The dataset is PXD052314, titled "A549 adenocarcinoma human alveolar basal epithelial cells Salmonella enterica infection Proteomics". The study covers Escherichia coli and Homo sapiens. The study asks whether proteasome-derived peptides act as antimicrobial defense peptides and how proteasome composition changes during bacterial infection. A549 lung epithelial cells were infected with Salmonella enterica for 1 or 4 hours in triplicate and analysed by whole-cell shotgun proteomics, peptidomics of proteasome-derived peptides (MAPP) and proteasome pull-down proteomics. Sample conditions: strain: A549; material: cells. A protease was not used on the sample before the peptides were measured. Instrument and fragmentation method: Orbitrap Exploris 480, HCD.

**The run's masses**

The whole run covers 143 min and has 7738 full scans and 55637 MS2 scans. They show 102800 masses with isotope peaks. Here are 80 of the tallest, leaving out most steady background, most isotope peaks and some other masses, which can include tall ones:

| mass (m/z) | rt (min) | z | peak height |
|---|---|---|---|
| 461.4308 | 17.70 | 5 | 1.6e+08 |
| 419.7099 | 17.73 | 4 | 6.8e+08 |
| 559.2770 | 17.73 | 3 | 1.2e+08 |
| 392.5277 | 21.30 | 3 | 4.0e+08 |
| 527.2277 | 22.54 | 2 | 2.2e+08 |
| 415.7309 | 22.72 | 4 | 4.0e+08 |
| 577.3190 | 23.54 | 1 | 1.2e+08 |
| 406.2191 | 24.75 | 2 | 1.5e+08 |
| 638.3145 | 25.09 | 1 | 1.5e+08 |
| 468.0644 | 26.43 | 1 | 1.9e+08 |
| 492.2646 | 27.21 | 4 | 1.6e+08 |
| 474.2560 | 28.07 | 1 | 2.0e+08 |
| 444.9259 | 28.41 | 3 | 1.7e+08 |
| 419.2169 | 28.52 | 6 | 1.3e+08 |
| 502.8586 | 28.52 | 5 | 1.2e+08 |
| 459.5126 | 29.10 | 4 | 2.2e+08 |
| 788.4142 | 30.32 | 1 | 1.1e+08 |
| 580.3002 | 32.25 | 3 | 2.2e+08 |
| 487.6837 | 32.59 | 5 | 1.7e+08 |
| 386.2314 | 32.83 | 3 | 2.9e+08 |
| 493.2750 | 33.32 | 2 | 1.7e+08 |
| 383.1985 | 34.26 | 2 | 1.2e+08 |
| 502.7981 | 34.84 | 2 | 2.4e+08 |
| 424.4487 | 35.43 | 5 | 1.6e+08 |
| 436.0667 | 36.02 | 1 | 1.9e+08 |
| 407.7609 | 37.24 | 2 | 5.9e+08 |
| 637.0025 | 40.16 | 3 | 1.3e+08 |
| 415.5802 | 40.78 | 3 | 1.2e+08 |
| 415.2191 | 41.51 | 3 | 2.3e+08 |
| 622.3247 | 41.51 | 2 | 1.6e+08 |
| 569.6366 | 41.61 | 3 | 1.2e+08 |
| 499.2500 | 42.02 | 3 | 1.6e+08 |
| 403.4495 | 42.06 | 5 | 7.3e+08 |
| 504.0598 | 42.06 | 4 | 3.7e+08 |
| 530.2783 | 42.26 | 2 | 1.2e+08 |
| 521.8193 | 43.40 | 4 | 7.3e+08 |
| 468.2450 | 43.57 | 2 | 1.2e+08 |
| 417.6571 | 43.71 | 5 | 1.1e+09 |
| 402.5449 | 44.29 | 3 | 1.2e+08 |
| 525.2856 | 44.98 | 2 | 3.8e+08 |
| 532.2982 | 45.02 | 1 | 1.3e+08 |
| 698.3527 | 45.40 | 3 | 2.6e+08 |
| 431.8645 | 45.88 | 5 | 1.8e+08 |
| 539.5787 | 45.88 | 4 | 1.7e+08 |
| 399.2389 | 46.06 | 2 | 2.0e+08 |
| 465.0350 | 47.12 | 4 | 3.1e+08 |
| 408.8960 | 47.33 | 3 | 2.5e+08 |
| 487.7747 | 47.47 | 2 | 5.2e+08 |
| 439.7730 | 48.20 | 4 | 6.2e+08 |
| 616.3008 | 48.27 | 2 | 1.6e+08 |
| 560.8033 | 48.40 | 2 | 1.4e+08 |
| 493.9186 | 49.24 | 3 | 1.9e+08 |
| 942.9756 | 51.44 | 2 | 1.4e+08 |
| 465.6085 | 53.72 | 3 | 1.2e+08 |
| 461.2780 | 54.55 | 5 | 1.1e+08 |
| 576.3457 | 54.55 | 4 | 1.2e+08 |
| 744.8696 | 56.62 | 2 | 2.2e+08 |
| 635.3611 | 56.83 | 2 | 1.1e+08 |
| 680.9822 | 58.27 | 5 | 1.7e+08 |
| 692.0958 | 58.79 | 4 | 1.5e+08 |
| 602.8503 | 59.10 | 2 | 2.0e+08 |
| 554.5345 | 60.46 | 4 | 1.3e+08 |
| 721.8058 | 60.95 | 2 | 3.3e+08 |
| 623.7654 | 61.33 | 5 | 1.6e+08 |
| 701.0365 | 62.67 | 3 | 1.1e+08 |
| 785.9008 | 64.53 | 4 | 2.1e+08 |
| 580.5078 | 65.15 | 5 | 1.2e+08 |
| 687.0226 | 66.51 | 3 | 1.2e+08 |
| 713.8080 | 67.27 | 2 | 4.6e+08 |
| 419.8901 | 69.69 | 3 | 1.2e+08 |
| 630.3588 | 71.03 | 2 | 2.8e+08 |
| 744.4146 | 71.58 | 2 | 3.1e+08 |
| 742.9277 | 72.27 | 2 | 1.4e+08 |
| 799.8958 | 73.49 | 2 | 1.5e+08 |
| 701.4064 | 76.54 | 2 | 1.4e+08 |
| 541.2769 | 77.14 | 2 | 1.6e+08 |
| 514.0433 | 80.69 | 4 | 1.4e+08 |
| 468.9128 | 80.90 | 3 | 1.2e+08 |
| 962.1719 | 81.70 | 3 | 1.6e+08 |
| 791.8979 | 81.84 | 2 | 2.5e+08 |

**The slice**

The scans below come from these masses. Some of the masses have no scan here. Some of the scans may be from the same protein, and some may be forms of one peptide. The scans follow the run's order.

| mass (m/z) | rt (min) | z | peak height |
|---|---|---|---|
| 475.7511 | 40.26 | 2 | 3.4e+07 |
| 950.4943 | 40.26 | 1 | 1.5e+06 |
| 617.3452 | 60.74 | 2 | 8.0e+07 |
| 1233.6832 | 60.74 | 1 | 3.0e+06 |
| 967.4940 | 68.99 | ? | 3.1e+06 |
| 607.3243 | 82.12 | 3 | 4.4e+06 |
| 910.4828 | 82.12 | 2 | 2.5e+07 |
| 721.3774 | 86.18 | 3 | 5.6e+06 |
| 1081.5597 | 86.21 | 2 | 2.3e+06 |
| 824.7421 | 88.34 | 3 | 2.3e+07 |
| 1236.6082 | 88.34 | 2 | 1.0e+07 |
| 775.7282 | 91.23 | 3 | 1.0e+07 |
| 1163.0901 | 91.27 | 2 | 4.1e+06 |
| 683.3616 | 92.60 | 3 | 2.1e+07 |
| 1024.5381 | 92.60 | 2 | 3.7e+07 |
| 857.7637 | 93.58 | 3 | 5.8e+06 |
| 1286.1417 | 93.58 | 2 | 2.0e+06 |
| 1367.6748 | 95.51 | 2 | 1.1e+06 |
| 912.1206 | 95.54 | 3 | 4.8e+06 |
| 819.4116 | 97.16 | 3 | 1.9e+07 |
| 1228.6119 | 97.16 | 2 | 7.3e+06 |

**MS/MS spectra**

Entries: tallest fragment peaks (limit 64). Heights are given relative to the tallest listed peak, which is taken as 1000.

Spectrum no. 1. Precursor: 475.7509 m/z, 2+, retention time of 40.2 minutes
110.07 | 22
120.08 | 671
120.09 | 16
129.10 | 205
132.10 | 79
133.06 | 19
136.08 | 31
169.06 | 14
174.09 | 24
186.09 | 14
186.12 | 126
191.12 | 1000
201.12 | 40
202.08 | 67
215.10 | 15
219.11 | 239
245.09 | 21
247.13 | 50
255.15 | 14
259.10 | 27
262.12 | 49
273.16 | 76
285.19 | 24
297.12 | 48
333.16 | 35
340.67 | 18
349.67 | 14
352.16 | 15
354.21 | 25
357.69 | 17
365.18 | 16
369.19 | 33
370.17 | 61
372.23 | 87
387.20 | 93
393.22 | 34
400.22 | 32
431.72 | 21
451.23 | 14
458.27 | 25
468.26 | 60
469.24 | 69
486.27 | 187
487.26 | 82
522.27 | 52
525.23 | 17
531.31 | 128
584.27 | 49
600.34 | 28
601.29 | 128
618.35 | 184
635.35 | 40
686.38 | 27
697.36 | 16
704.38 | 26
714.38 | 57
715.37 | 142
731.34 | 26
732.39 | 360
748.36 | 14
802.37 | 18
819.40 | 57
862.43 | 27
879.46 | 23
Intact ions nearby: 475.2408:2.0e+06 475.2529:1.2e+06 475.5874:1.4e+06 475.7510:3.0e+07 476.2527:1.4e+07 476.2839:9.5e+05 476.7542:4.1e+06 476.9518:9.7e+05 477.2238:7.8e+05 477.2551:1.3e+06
Interpretation: AFNSGKVDI, probability 0.99
Protein: Glyceraldehyde-3-phosphate dehydrogenase (GAPDH, P04406)
Peak labels: immonium F (120.08) | y1 (132.10) | int NS-CO (174.09) | int GK (186.12) | a2 (191.12) | int NS (202.08) | int VD (215.10) | b2 (219.11) | y2 (247.13) | int SGK-H2O (255.15) | int NSG (259.10) | int FN (262.12) | int SGK (273.16) | int GKV (285.19) | b3 (333.16) | y7-H2O++ (357.69) | int SGKV (372.23) | int NSGK (387.20) | y8-NH3++ (431.72) | y5 (531.31) | y6-H2O (600.34) | y6 (618.35) | b7 (704.38) | y7-H2O (714.38) | y7-NH3 (715.37) | y7 (732.39) | b8-NH3 (802.37) | b8 (819.40) | y8-NH3 (862.43) | y8 (879.46)

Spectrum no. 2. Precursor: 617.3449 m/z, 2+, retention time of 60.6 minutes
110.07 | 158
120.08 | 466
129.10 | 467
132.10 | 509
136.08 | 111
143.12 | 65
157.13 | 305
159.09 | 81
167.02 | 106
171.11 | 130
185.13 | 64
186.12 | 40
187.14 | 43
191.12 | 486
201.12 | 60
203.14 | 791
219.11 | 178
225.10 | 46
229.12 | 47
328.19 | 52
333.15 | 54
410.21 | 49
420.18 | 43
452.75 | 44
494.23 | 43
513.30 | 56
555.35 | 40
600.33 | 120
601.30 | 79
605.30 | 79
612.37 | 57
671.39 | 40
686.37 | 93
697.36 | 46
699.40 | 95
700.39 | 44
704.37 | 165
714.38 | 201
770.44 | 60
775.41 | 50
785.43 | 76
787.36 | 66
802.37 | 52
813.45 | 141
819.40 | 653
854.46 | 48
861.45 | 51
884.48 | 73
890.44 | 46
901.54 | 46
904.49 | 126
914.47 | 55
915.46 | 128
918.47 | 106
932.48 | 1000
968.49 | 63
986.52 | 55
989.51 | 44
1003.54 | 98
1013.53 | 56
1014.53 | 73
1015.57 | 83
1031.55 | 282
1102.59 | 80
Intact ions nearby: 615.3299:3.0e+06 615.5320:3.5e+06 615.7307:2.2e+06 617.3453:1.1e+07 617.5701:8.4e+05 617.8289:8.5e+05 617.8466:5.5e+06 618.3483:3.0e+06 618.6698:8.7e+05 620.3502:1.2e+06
Against scan 1, this peptide measures about 283.19 Da heavier. Recurring here: that scan's b2, b3, b7, b8 and y1. Shifted by that mass: scan 1's y6 to 901.54 (y9 here).
Interpretation: AFNSGKVDIVAI, probability 0.99
Protein: Glyceraldehyde-3-phosphate dehydrogenase (GAPDH, P04406)
Peak labels: immonium F (120.08) | y1 (132.10) | int VA-CO (143.12) | int VA (171.11) | y2-H2O (185.13) | int GK (186.12) | a2 (191.12) | int DI-CO (201.12) | y2 (203.14) | b2 (219.11) | int DI (229.12) | int VDI (328.19) | b3 (333.15) | b8++ (410.21) | b4 (420.18) | b6 (605.30) | b7 (704.37) | b8-NH3 (802.37) | b8 (819.40) | y9 (901.54) | a9 (904.49) | b9-H2O (914.47) | b9-NH3 (915.46) | b9 (932.48) | b10-NH3 (1014.53) | b10 (1031.55) | b11 (1102.59)

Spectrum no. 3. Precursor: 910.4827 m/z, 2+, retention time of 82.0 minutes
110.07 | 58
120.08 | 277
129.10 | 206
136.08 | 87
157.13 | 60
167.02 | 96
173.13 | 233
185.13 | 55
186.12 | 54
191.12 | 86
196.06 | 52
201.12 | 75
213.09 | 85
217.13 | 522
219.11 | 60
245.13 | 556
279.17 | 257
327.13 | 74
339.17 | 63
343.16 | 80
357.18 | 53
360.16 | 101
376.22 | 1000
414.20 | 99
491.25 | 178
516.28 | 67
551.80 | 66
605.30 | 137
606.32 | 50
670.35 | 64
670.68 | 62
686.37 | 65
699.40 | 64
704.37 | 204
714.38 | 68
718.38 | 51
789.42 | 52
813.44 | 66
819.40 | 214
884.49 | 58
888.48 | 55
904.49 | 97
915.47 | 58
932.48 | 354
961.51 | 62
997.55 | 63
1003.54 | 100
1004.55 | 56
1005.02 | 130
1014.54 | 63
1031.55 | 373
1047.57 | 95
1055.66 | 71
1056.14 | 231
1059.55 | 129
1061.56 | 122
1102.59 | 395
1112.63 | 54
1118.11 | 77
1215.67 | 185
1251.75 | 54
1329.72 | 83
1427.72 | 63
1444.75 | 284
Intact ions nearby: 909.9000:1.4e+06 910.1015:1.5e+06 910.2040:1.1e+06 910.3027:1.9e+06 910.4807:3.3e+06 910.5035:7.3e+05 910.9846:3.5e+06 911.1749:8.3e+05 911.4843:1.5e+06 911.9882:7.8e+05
Relative to scan 2, this peptide measures about 586.28 Da heavier. The peaks in common include scan 2's b2, b6, b7, b8, b9, b10 and b11. Shifted by that mass: scan 2's y1 to 718.38 (y6 here), y2 to 789.42 (y7 here).
Interpretation: AFNSGKVDIVAINDPFI, probability 0.99
Protein: Glyceraldehyde-3-phosphate dehydrogenase (GAPDH, P04406)
Peak labels: immonium F (120.08) | int AI-CO (157.13) | int AI (185.13) | int GK (186.12) | a2 (191.12) | int DP (213.09) | int PF-CO (217.13) | b2 (219.11) | int PF (245.13) | y2 (279.17) | int NDP (327.13) | int IND (343.16) | int DPF (360.16) | y3 (376.22) | int AIND (414.20) | y4 (491.25) | b10++ (516.28) | b11++ (551.80) | b6 (605.30) | b7-H2O (686.37) | b7 (704.37) | y6 (718.38) | y7 (789.42) | b8 (819.40) | y8 (888.48) | a9 (904.49) | b9-NH3 (915.47) | b9 (932.48) | b10-NH3 (1014.54) | b10 (1031.55) | b11 (1102.59) | b12 (1215.67) | b13 (1329.72) | b14-NH3 (1427.72) | b14 (1444.75)

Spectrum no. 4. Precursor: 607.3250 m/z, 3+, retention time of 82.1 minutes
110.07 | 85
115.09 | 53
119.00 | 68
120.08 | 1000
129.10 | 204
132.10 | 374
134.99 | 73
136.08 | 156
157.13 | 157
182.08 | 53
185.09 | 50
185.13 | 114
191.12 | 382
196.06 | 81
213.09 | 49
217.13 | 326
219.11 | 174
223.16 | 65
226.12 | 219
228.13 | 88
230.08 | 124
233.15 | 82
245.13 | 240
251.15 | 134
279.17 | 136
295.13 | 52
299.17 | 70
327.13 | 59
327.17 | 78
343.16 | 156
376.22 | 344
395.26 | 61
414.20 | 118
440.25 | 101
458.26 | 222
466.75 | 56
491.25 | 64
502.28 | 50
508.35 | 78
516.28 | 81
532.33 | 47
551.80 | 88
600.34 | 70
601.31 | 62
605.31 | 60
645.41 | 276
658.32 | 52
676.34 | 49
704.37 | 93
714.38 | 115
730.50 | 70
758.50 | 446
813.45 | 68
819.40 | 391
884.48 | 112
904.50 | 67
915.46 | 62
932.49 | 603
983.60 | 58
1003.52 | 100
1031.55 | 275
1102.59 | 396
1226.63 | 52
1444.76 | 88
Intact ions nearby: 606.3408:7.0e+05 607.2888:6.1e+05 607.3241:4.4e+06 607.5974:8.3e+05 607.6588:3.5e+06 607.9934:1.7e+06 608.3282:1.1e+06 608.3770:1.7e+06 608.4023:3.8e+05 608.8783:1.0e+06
Same neutral mass as scan 3, at another charge and at about the same time. Shared peaks include scan 3's b10, b10++, b11, b11++, b14, y2, y3 and y4.
Interpretation: AFNSGKVDIVAINDPFI, probability 0.99
Protein: Glyceraldehyde-3-phosphate dehydrogenase (GAPDH, P04406)
Peak labels: immonium F (120.08) | y1 (132.10) | int AI-CO (157.13) | int DP-CO (185.09) | int AI (185.13) | a2 (191.12) | int DP (213.09) | int PF-CO (217.13) | b2 (219.11) | int IN (228.13) | int ND (230.08) | int PF (245.13) | y2 (279.17) | int AIN (299.17) | int NDP (327.13) | int IND (343.16) | y3 (376.22) | int AIND (414.20) | b9++ (466.75) | y4 (491.25) | b10++ (516.28) | b11++ (551.80) | b6 (605.31) | b7 (704.37) | b8 (819.40) | b9-NH3 (915.46) | b9 (932.49) | b10 (1031.55) | b11 (1102.59) | b14 (1444.76)

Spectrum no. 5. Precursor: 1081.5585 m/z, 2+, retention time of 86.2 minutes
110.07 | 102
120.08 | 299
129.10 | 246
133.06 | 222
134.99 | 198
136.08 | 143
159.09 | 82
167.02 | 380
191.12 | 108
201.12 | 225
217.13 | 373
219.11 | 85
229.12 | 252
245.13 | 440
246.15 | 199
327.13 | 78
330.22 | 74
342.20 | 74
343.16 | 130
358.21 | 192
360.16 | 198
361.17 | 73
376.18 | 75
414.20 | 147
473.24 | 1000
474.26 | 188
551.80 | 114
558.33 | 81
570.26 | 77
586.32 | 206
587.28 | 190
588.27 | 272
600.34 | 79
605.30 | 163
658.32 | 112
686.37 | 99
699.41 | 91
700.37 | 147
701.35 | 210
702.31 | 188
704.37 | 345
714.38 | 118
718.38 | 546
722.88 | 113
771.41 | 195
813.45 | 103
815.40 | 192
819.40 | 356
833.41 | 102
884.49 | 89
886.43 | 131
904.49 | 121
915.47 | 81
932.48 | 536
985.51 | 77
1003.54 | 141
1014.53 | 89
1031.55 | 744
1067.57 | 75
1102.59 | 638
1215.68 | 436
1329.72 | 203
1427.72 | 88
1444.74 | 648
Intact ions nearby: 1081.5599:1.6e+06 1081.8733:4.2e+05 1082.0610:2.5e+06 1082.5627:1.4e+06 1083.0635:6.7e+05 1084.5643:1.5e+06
Against scan 4, the neutral mass is about 342.15 Da heavier. Shared peaks include scan 4's b6, b7, b8, b9, b10, b11, b11++ and b14. Moved by the same mass: that scan's y3 to 718.38 (y6 here), y4 to 833.41 (y7 here).
Interpretation: AFNSGKVDIVAINDPFIDLN, probability 0.99
Protein: Glyceraldehyde-3-phosphate dehydrogenase (GAPDH, P04406)
Peak labels: immonium F (120.08) | y1 (133.06) | a2 (191.12) | int PF-CO (217.13) | b2 (219.11) | y2-NH3 (229.12) | int PF (245.13) | y2 (246.15) | int NDP (327.13) | int IDL (342.20) | y3-H2O (343.16) | int PFI (358.21) | int DPF (360.16) | y3 (361.17) | int FID (376.18) | int AIND (414.20) | int DPFI (473.24) | b11++ (551.80) | int PFIDL (586.32) | b6 (605.30) | b7-H2O (686.37) | y6-H2O (700.37) | y6-NH3 (701.35) | b7 (704.37) | y6 (718.38) | b14++ (722.88) | b15++ (771.41) | y7-H2O (815.40) | b8 (819.40) | y7 (833.41) | a9 (904.49) | b9-NH3 (915.47) | b9 (932.48) | b10-NH3 (1014.53) | b10 (1031.55) | b11 (1102.59) | b12 (1215.68) | b13 (1329.72) | b14-NH3 (1427.72) | b14 (1444.74)

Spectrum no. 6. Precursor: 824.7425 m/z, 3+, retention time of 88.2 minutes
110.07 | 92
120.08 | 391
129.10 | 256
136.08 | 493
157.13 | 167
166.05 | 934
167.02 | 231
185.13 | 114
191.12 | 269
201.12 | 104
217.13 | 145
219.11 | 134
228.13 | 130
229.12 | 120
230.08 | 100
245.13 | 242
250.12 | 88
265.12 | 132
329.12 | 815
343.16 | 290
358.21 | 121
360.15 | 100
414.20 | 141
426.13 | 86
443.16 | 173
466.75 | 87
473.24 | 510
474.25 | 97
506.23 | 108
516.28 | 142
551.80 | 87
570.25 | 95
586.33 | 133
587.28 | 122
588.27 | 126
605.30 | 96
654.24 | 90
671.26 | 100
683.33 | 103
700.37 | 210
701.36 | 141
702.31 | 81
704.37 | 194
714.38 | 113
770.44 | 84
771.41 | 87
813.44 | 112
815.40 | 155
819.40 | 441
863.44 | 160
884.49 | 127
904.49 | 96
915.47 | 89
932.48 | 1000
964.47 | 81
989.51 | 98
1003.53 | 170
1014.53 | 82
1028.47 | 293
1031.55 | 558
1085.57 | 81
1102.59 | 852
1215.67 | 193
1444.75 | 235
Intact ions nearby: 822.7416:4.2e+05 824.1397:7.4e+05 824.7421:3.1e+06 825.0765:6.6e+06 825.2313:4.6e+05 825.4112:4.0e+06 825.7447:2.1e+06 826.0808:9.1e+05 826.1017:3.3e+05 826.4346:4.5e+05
Compared with scan 5, this peptide measures about 310.10 Da heavier. Shared peaks include that scan's b8, b9, b10, b11, b11++, b12, b14 and b15++. Moved by the same mass: that scan's y1 to 443.16 (y3 here), y6 to 1028.47 (y8 here).
Interpretation: AFNSGKVDIVAINDPFIDLNYM[Oxidation], probability 0.99
Protein: Glyceraldehyde-3-phosphate dehydrogenase (GAPDH, P04406)
Peak labels: immonium F (120.08) | immonium Y (136.08) | int AI-CO (157.13) | y1 (166.05) | int AI (185.13) | a2 (191.12) | int DI-CO (201.12) | int PF-CO (217.13) | b2 (219.11) | int IN (228.13) | int DI (229.12) | int ND (230.08) | int PF (245.13) | y2-CH4SO (265.12) | y2 (329.12) | int IND (343.16) | int PFI (358.21) | int DPF (360.15) | int AIND (414.20) | y3-NH3 (426.13) | y3 (443.16) | b9++ (466.75) | int DPFI (473.24) | int DLNY (506.23) | b10++ (516.28) | b11++ (551.80) | int PFIDL (586.33) | b6 (605.30) | y5-NH3 (654.24) | int PFIDLN (700.37) | b7 (704.37) | b15++ (771.41) | b8 (819.40) | a9 (904.49) | b9 (932.48) | y8-CH4SO (964.47) | y17-H2O++ (989.51) | b10-NH3 (1014.53) | y8 (1028.47) | b10 (1031.55) | b11 (1102.59) | b12 (1215.67) | b14 (1444.75)

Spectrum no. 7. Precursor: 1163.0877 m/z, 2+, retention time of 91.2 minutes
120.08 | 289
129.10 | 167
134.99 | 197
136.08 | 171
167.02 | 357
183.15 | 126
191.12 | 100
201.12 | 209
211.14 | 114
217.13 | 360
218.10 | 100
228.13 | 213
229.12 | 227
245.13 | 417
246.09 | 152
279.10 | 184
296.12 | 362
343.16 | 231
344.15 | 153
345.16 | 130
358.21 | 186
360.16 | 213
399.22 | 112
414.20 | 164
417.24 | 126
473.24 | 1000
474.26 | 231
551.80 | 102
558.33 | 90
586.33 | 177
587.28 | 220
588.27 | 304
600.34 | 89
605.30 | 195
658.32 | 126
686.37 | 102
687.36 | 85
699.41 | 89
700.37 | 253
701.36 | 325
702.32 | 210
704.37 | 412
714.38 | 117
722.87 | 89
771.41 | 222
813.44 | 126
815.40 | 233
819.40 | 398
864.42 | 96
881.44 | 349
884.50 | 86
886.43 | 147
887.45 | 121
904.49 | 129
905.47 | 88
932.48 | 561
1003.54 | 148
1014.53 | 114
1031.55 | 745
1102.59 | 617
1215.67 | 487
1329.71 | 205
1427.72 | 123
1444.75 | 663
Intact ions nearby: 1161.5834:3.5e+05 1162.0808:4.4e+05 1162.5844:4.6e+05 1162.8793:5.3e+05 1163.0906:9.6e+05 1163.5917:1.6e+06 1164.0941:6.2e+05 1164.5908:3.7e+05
Compared with scan 5, the neutral mass is about 163.06 Da heavier. The peaks in common include scan 5's b10, b11, b11++, b12, b13, b14, b14++ and b15++. Shifted by that mass: scan 5's y1 to 296.12 (y2 here), y6 to 881.44 (y7 here).
Interpretation: AFNSGKVDIVAINDPFIDLNY, probability 0.99
Protein: Glyceraldehyde-3-phosphate dehydrogenase (GAPDH, P04406)
Peak labels: immonium F (120.08) | immonium Y (136.08) | a2 (191.12) | int DI-CO (201.12) | int PF-CO (217.13) | int IN (228.13) | int DI (229.12) | int PF (245.13) | y2-NH3 (279.10) | y2 (296.12) | int IND (343.16) | int PFI (358.21) | int DPF (360.16) | int DIVA (399.22) | int AIND (414.20) | int DPFI (473.24) | b11++ (551.80) | int PFIDL (586.33) | b6 (605.30) | int PFIDLN (700.37) | b7 (704.37) | b14++ (722.87) | b15++ (771.41) | b8 (819.40) | y7-NH3 (864.42) | y7 (881.44) | a9 (904.49) | b9 (932.48) | b10-NH3 (1014.53) | b10 (1031.55) | b11 (1102.59) | b12 (1215.67) | b13 (1329.71) | b14-NH3 (1427.72) | b14 (1444.75)

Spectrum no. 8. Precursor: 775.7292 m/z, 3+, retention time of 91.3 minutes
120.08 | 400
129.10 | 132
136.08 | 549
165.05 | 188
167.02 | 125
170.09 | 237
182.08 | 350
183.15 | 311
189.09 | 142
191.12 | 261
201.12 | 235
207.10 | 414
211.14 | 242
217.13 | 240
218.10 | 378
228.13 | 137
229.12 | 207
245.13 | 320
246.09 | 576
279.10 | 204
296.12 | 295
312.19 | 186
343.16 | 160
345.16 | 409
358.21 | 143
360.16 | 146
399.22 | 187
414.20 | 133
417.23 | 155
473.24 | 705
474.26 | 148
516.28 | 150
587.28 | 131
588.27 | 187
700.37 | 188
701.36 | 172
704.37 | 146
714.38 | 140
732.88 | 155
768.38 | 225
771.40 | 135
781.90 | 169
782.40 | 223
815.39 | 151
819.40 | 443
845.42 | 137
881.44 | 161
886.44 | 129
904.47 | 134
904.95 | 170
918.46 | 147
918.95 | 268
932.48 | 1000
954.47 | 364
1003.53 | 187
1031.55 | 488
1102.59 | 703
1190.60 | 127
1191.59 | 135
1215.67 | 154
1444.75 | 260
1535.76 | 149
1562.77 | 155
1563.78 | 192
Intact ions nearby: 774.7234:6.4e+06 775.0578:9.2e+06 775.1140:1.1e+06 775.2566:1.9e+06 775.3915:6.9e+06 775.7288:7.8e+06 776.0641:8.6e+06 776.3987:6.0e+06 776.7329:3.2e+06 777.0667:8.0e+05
Same neutral mass as scan 7, at another charge and at about the same time. Recurring here: that scan's b9, b10, b11, b12, b14, b15++, y2 and y7.
Interpretation: AFNSGKVDIVAINDPFIDLNY, probability 0.99
Protein: Glyceraldehyde-3-phosphate dehydrogenase (GAPDH, P04406)
Peak labels: immonium F (120.08) | immonium Y (136.08) | y1 (182.08) | a2 (191.12) | y2-NH3 (279.10) | y2 (296.12) | int IND (343.16) | int PFI (358.21) | int DPF (360.16) | int DIVA (399.22) | int AIND (414.20) | int DPFI (473.24) | b10++ (516.28) | b6-NH3 (588.27) | int PFIDLN (700.37) | b7 (704.37) | b15++ (771.40) | b8 (819.40) | y7 (881.44) | b9 (932.48) | b10 (1031.55) | b11 (1102.59) | b12 (1215.67) | b14 (1444.75)

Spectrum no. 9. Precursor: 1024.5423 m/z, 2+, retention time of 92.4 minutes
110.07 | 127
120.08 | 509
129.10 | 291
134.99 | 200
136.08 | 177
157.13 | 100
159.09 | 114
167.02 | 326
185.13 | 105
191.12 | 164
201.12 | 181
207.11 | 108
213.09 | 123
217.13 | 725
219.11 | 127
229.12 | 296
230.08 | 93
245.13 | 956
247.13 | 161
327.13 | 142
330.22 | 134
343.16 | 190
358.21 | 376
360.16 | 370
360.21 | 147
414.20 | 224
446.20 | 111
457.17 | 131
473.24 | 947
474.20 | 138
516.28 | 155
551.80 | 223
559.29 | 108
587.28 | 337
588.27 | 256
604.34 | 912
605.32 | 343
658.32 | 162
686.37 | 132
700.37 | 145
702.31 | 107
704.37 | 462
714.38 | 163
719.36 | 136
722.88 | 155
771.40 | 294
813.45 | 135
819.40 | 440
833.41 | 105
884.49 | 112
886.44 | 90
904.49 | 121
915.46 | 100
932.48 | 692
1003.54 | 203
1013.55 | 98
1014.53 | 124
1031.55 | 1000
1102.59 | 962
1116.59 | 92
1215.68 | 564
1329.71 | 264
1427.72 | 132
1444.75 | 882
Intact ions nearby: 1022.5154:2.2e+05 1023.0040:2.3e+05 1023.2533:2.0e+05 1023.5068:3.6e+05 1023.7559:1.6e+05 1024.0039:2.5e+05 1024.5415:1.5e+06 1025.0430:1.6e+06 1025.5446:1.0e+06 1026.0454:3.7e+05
Compared with scan 5, the neutral mass is about 114.03 Da lighter. Recurring here: that scan's b10, b11, b11++, b12, b13, b14, b14++ and b15++. Moved by the same mass: that scan's y6 to 604.34 (y5 here), y7 to 719.36 (y6 here).
Interpretation: AFNSGKVDIVAINDPFIDL, probability 0.99
Protein: Glyceraldehyde-3-phosphate dehydrogenase (GAPDH, P04406)
Peak labels: immonium F (120.08) | int AI-CO (157.13) | int AI (185.13) | a2 (191.12) | int DP (213.09) | int PF-CO (217.13) | b2 (219.11) | y2-H2O (229.12) | int ND (230.08) | int PF (245.13) | y2 (247.13) | int NDP (327.13) | int IND (343.16) | int PFI (358.21) | int DPF (360.16) | y3 (360.21) | int AIND (414.20) | int DPFI (473.24) | int NDPF (474.20) | b10++ (516.28) | b11++ (551.80) | y5 (604.34) | b7-H2O (686.37) | b7 (704.37) | y6 (719.36) | b14++ (722.88) | b15++ (771.40) | b8 (819.40) | y7 (833.41) | a9 (904.49) | b9-NH3 (915.46) | b9 (932.48) | b10-H2O (1013.55) | b10-NH3 (1014.53) | b10 (1031.55) | b11 (1102.59) | y10 (1116.59) | b12 (1215.68) | b13 (1329.71) | b14-NH3 (1427.72) | b14 (1444.75)

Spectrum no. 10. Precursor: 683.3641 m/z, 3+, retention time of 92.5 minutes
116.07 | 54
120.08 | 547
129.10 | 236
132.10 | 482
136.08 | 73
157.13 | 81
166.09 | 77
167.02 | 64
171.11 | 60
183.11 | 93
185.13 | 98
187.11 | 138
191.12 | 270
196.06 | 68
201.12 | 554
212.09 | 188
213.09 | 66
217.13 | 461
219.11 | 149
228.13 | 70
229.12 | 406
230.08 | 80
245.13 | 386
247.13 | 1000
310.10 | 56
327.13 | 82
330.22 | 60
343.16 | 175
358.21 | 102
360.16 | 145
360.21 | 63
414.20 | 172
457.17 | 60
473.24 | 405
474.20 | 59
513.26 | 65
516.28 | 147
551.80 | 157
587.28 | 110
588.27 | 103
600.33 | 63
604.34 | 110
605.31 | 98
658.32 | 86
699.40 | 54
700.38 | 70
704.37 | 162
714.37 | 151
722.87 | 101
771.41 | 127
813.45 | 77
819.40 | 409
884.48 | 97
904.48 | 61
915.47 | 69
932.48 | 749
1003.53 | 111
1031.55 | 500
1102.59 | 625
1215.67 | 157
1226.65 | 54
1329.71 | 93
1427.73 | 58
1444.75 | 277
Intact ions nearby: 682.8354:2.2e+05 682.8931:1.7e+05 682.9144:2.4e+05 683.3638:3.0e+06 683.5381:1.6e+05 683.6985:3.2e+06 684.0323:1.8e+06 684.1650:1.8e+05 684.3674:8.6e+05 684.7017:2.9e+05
The same neutral mass as scan 9, at another charge and at about the same time. The peaks in common include scan 9's b11++, b12, b13, b14, b14++, y2, y3 and y5.
Interpretation: AFNSGKVDIVAINDPFIDL, probability 0.99
Protein: Glyceraldehyde-3-phosphate dehydrogenase (GAPDH, P04406)
Peak labels: immonium F (120.08) | y1 (132.10) | int AI-CO (157.13) | int VA (171.11) | int AI (185.13) | a2 (191.12) | int DP (213.09) | int PF-CO (217.13) | b2 (219.11) | int IN (228.13) | y2-H2O (229.12) | int ND (230.08) | int PF (245.13) | y2 (247.13) | int NDP (327.13) | int IND (343.16) | int PFI (358.21) | int DPF (360.16) | y3 (360.21) | int AIND (414.20) | int DPFI (473.24) | int NDPF (474.20) | b10++ (516.28) | b11++ (551.80) | y5 (604.34) | b7 (704.37) | b14++ (722.87) | b8 (819.40) | b9 (932.48) | b10 (1031.55) | b11 (1102.59) | b12 (1215.67) | b13 (1329.71) | b14-NH3 (1427.73) | b14 (1444.75)

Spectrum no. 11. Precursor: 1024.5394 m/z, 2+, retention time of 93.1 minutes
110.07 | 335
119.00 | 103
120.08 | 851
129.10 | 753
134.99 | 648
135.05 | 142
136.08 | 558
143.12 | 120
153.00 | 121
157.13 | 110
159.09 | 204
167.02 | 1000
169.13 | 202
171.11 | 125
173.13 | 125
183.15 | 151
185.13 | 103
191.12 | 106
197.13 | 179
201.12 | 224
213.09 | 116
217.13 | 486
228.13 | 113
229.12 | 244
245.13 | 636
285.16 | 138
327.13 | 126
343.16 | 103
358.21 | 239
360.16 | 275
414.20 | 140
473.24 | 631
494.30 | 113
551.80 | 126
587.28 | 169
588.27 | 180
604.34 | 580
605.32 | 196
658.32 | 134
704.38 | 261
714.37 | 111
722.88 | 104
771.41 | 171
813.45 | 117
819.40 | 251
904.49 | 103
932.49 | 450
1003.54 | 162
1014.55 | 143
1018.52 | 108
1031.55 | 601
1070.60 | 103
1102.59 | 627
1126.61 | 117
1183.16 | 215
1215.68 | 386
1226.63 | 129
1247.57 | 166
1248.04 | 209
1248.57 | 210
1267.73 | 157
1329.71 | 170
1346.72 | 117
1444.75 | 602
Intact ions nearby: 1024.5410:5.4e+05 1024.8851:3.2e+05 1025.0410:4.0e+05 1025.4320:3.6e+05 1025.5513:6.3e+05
The same precursor as scan 9. The peaks in common include that scan's b11, b11++, b12, b13, b14, b14++, b15++ and y5.
Interpretation: AFNSGKVDIVAINDPFIDL, probability 0.99
Protein: Glyceraldehyde-3-phosphate dehydrogenase (GAPDH, P04406)
Peak labels: immonium F (120.08) | a2 (191.12) | y2-H2O (229.12) | int NDP (327.13) | int IND (343.16) | int PFI (358.21) | int DPF (360.16) | int AIND (414.20) | int DPFI (473.24) | b11++ (551.80) | b6-NH3 (588.27) | y5 (604.34) | b7 (704.38) | b14++ (722.88) | b15++ (771.41) | b8 (819.40) | a9 (904.49) | b9 (932.49) | b10 (1031.55) | b11 (1102.59) | b12 (1215.68) | b13 (1329.71) | b14 (1444.75)

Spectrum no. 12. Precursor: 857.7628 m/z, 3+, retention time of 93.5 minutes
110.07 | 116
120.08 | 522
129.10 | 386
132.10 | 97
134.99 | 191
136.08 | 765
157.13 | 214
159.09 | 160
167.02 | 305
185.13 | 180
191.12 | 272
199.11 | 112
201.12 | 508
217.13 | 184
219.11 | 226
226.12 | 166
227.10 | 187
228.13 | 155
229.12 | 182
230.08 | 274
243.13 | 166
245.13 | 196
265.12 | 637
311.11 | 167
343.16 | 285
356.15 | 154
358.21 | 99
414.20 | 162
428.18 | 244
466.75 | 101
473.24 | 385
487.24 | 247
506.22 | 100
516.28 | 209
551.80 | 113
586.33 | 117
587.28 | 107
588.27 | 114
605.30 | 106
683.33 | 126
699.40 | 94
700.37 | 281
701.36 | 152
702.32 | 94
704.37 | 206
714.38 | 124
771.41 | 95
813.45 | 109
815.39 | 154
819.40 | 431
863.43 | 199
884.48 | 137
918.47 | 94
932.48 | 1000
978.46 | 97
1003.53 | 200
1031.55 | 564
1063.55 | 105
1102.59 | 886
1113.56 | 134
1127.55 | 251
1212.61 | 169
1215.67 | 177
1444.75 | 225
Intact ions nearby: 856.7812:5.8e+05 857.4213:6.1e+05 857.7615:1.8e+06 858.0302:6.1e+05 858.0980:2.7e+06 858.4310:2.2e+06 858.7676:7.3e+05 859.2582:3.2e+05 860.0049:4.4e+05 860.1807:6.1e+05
Against scan 6, this peptide measures about 99.06 Da heavier. The peaks in common include that scan's b9++, b10, b10++, b11, b11++, b12, b14 and b15++. Moved by the same mass: scan 6's y1 to 265.12 (y2 here), y2 to 428.18 (y3 here), y8 to 1127.55 (y9 here).
Interpretation: AFNSGKVDIVAINDPFIDLNYM[Oxidation]V, probability 0.99
Protein: Glyceraldehyde-3-phosphate dehydrogenase (GAPDH, P04406)
Peak labels: immonium F (120.08) | immonium Y (136.08) | int AI-CO (157.13) | int AI (185.13) | a2 (191.12) | y2-CH4SO (201.12) | int PF-CO (217.13) | b2 (219.11) | int IN (228.13) | int DI (229.12) | int PF (245.13) | y2 (265.12) | int YM[Oxidation] (311.11) | int IND (343.16) | int PFI (358.21) | int AIND (414.20) | y3 (428.18) | b9++ (466.75) | int DPFI (473.24) | int DLNY (506.22) | b10++ (516.28) | b11++ (551.80) | int PFIDL (586.33) | b6 (605.30) | int PFIDLN (700.37) | b7 (704.37) | b15++ (771.41) | b8 (819.40) | b9 (932.48) | b10 (1031.55) | b20-H2O++ (1063.55) | b11 (1102.59) | y9 (1127.55) | b12 (1215.67) | b14 (1444.75)

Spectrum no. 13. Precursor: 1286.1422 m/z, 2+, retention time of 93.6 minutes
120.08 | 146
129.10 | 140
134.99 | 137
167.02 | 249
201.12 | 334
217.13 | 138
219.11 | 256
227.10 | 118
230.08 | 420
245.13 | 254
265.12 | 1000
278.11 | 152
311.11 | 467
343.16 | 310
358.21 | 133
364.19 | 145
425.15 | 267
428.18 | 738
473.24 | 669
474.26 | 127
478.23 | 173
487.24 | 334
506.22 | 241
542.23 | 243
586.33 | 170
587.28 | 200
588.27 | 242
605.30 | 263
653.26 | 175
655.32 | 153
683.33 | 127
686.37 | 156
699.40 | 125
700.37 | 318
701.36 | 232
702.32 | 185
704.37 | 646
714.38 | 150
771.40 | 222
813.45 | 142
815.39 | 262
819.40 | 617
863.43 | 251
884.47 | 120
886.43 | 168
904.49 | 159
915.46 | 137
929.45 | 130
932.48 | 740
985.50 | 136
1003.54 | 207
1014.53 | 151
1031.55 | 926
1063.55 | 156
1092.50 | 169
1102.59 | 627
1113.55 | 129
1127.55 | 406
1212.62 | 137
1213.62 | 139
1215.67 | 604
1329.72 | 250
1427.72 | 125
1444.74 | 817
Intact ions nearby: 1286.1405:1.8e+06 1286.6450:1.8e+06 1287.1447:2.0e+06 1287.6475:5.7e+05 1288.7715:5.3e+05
The same neutral mass as scan 12, in a different charge state and at about the same time. The peaks in common include that scan's b10, b11, b12, b14, b15++, y2, y3 and y9.
Interpretation: AFNSGKVDIVAINDPFIDLNYM[Oxidation]V, probability 0.99
Protein: Glyceraldehyde-3-phosphate dehydrogenase (GAPDH, P04406)
Peak labels: immonium F (120.08) | y2-CH4SO (201.12) | int PF-CO (217.13) | b2 (219.11) | int PF (245.13) | y2 (265.12) | int NY (278.11) | int YM[Oxidation] (311.11) | int IND (343.16) | int PFI (358.21) | y3-CH4SO (364.19) | int NYM[Oxidation] (425.15) | y3 (428.18) | int DPFI (473.24) | y4-CH4SO (478.23) | int DLNY (506.22) | y4 (542.23) | int PFIDL (586.33) | b6 (605.30) | b7-H2O (686.37) | int PFIDLN (700.37) | b7 (704.37) | b15++ (771.40) | b8 (819.40) | a9 (904.49) | b9-NH3 (915.46) | b9 (932.48) | b10-NH3 (1014.53) | b10 (1031.55) | b20-H2O++ (1063.55) | b11 (1102.59) | y9 (1127.55) | b12 (1215.67) | b13 (1329.72) | b14-NH3 (1427.72) | b14 (1444.74)

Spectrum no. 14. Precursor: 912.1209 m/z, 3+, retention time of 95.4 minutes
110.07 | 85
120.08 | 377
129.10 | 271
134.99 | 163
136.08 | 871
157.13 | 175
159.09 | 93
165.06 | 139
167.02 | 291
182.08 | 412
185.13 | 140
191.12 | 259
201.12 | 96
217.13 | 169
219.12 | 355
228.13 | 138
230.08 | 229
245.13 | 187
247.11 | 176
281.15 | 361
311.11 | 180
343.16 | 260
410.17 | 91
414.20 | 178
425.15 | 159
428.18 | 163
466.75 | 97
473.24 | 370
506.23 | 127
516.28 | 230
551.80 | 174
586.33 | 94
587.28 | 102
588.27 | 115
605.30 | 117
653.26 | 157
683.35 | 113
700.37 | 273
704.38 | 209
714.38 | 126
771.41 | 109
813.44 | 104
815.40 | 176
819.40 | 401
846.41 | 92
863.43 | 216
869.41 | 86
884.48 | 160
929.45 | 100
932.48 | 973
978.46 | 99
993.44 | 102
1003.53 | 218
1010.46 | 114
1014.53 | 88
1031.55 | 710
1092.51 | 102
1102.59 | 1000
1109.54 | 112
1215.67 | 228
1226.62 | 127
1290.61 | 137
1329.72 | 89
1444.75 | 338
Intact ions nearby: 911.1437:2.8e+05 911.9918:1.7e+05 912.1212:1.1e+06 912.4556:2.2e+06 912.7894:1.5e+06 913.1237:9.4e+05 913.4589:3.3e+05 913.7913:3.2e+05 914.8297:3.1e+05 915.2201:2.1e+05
Compared with scan 13, this peptide measures about 163.07 Da heavier. Recurring here: scan 13's b8, b9, b10, b11, b12, b13, b14 and b15++. Shifted by that mass: scan 13's y2 to 428.18 (y3 here), y9 to 1290.61 (y10 here).
Interpretation: AFNSGKVDIVAINDPFIDLNYM[Oxidation]VY, probability 0.99
Protein: Glyceraldehyde-3-phosphate dehydrogenase (GAPDH, P04406)
Peak labels: immonium F (120.08) | immonium Y (136.08) | int AI-CO (157.13) | y1 (182.08) | int AI (185.13) | a2 (191.12) | int PF-CO (217.13) | b2 (219.12) | int IN (228.13) | int ND (230.08) | int PF (245.13) | int M[Oxidation]V (247.11) | y2 (281.15) | int YM[Oxidation] (311.11) | int IND (343.16) | int AIND (414.20) | int NYM[Oxidation] (425.15) | y3 (428.18) | b9++ (466.75) | int DPFI (473.24) | int DLNY (506.23) | b10++ (516.28) | b11++ (551.80) | int PFIDL (586.33) | b6-NH3 (588.27) | b6 (605.30) | int PFIDLN (700.37) | b7 (704.38) | b15++ (771.41) | b8 (819.40) | y7-CH4SO (869.41) | b9 (932.48) | b10-NH3 (1014.53) | b10 (1031.55) | b11 (1102.59) | b12 (1215.67) | y10 (1290.61) | b13 (1329.72) | b14 (1444.75)

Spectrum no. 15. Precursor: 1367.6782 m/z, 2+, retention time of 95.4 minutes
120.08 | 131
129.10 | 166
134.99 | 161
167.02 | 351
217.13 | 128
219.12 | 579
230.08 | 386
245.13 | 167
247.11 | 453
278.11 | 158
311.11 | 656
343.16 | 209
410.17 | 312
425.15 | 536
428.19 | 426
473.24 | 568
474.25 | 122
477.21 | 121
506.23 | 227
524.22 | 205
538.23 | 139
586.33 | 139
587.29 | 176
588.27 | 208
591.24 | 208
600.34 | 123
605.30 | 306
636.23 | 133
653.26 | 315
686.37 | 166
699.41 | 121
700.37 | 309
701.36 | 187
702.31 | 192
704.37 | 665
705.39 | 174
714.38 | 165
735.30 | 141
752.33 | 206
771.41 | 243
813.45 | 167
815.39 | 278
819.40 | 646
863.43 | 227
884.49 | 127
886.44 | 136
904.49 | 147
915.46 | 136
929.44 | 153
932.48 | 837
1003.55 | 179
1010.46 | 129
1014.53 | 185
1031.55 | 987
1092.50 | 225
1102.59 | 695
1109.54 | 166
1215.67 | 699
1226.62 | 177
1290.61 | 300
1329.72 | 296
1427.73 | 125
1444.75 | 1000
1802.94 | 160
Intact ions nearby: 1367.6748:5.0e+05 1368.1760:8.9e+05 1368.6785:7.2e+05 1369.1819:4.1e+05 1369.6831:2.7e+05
The same neutral mass as scan 14, in a different charge state and at about the same time. The peaks in common include that scan's b10, b11, b12, b13, b14, b15++, y3 and y10.
Interpretation: AFNSGKVDIVAINDPFIDLNYM[Oxidation]VY, probability 0.99
Protein: Glyceraldehyde-3-phosphate dehydrogenase (GAPDH, P04406)
Peak labels: immonium F (120.08) | int PF-CO (217.13) | b2 (219.12) | int PF (245.13) | int M[Oxidation]V (247.11) | int NY (278.11) | int YM[Oxidation] (311.11) | int IND (343.16) | y3-H2O (410.17) | int NYM[Oxidation] (425.15) | y3 (428.19) | int DPFI (473.24) | b5 (477.21) | int DLNY (506.23) | int NYM[Oxidation]V (524.22) | int LNYM[Oxidation] (538.23) | int PFIDL (586.33) | y4 (591.24) | b6 (605.30) | b7-H2O (686.37) | int PFIDLN (700.37) | b7 (704.37) | b15++ (771.41) | b8 (819.40) | a9 (904.49) | b9-NH3 (915.46) | b9 (932.48) | b10-NH3 (1014.53) | b10 (1031.55) | b11 (1102.59) | b12 (1215.67) | y10 (1290.61) | b13 (1329.72) | b14 (1444.75)

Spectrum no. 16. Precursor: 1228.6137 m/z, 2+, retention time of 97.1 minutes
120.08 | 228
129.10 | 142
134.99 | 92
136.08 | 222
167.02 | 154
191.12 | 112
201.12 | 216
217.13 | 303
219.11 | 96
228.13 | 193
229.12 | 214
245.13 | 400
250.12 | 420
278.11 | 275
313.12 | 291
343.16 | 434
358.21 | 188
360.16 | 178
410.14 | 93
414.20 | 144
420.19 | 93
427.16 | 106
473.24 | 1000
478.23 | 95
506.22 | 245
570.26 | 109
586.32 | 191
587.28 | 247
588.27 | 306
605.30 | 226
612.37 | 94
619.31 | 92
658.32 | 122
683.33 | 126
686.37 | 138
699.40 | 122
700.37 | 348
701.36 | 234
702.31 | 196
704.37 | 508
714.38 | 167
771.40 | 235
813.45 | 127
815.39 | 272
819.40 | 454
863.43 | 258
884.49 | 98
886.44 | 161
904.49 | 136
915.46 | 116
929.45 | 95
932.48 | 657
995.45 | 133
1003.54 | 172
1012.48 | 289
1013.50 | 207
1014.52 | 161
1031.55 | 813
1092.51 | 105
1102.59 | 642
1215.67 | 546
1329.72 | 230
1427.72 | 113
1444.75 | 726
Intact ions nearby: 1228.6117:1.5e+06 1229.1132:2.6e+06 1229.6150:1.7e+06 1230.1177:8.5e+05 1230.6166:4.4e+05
Relative to scan 6, this peptide measures about 15.99 Da lighter. The peaks in common include scan 6's b7, b8, b9, b10, b11, b12, b14 and b15++. Moved by the same mass: that scan's y2 to 313.12, y3 to 427.16, y8 to 1012.48.
Interpretation: AFNSGKVDIVAINDPFIDLNYM, probability 0.99
Protein: Glyceraldehyde-3-phosphate dehydrogenase (GAPDH, P04406)
Peak labels: immonium F (120.08) | immonium Y (136.08) | a2 (191.12) | int DI-CO (201.12) | int PF-CO (217.13) | b2 (219.11) | int IN (228.13) | int DI (229.12) | int PF (245.13) | int NY-CO (250.12) | int NY (278.11) | y2 (313.12) | int IND (343.16) | int PFI (358.21) | int DPF (360.16) | y3-NH3 (410.14) | int AIND (414.20) | b4 (420.19) | y3 (427.16) | int DPFI (473.24) | int DLNY (506.22) | int PFIDL (586.32) | b6 (605.30) | b7-H2O (686.37) | int PFIDLN (700.37) | b7 (704.37) | b15++ (771.40) | b8 (819.40) | a9 (904.49) | b9-NH3 (915.46) | b9 (932.48) | y8-NH3 (995.45) | y8 (1012.48) | b10-NH3 (1014.52) | b10 (1031.55) | b11 (1102.59) | b12 (1215.67) | b13 (1329.72) | b14-NH3 (1427.72) | b14 (1444.75)

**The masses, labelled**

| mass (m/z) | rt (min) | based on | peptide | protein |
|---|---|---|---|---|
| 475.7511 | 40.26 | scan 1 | AFNSGKVDI | GAPDH |
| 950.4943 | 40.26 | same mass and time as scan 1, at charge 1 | AFNSGKVDI | GAPDH |
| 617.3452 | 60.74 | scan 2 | AFNSGKVDIVAI | GAPDH |
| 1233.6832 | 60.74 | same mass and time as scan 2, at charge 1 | AFNSGKVDIVAI | GAPDH |
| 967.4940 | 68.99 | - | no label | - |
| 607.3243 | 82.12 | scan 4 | AFNSGKVDIVAINDPFI | GAPDH |
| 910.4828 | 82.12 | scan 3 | AFNSGKVDIVAINDPFI | GAPDH |
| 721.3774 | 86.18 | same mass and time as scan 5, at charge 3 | AFNSGKVDIVAINDPFIDLN | GAPDH |
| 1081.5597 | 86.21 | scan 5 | AFNSGKVDIVAINDPFIDLN | GAPDH |
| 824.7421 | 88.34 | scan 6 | AFNSGKVDIVAINDPFIDLNYM[Oxidation] | GAPDH |
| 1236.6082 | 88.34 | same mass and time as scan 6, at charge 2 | AFNSGKVDIVAINDPFIDLNYM[Oxidation] | GAPDH |
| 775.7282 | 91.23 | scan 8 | AFNSGKVDIVAINDPFIDLNY | GAPDH |
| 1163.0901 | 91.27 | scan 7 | AFNSGKVDIVAINDPFIDLNY | GAPDH |
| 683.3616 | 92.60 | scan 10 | AFNSGKVDIVAINDPFIDL | GAPDH |
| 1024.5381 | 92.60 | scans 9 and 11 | AFNSGKVDIVAINDPFIDL | GAPDH |
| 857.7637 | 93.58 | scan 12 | AFNSGKVDIVAINDPFIDLNYM[Oxidation]V | GAPDH |
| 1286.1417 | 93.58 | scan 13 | AFNSGKVDIVAINDPFIDLNYM[Oxidation]V | GAPDH |
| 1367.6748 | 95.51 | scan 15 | AFNSGKVDIVAINDPFIDLNYM[Oxidation]VY | GAPDH |
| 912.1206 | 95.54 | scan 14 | AFNSGKVDIVAINDPFIDLNYM[Oxidation]VY | GAPDH |
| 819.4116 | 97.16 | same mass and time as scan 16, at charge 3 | AFNSGKVDIVAINDPFIDLNYM | GAPDH |
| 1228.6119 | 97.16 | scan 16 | AFNSGKVDIVAINDPFIDLNYM | GAPDH |

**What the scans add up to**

- Scans 1, 2, 3, 4, 5, 6, 7, 8, 9, 10, 11, 12, 13, 14, 15 and 16: 9 peptides of Glyceraldehyde-3-phosphate dehydrogenase (GAPDH, P04406). These scans cover residues 22-45 of its 335 residues.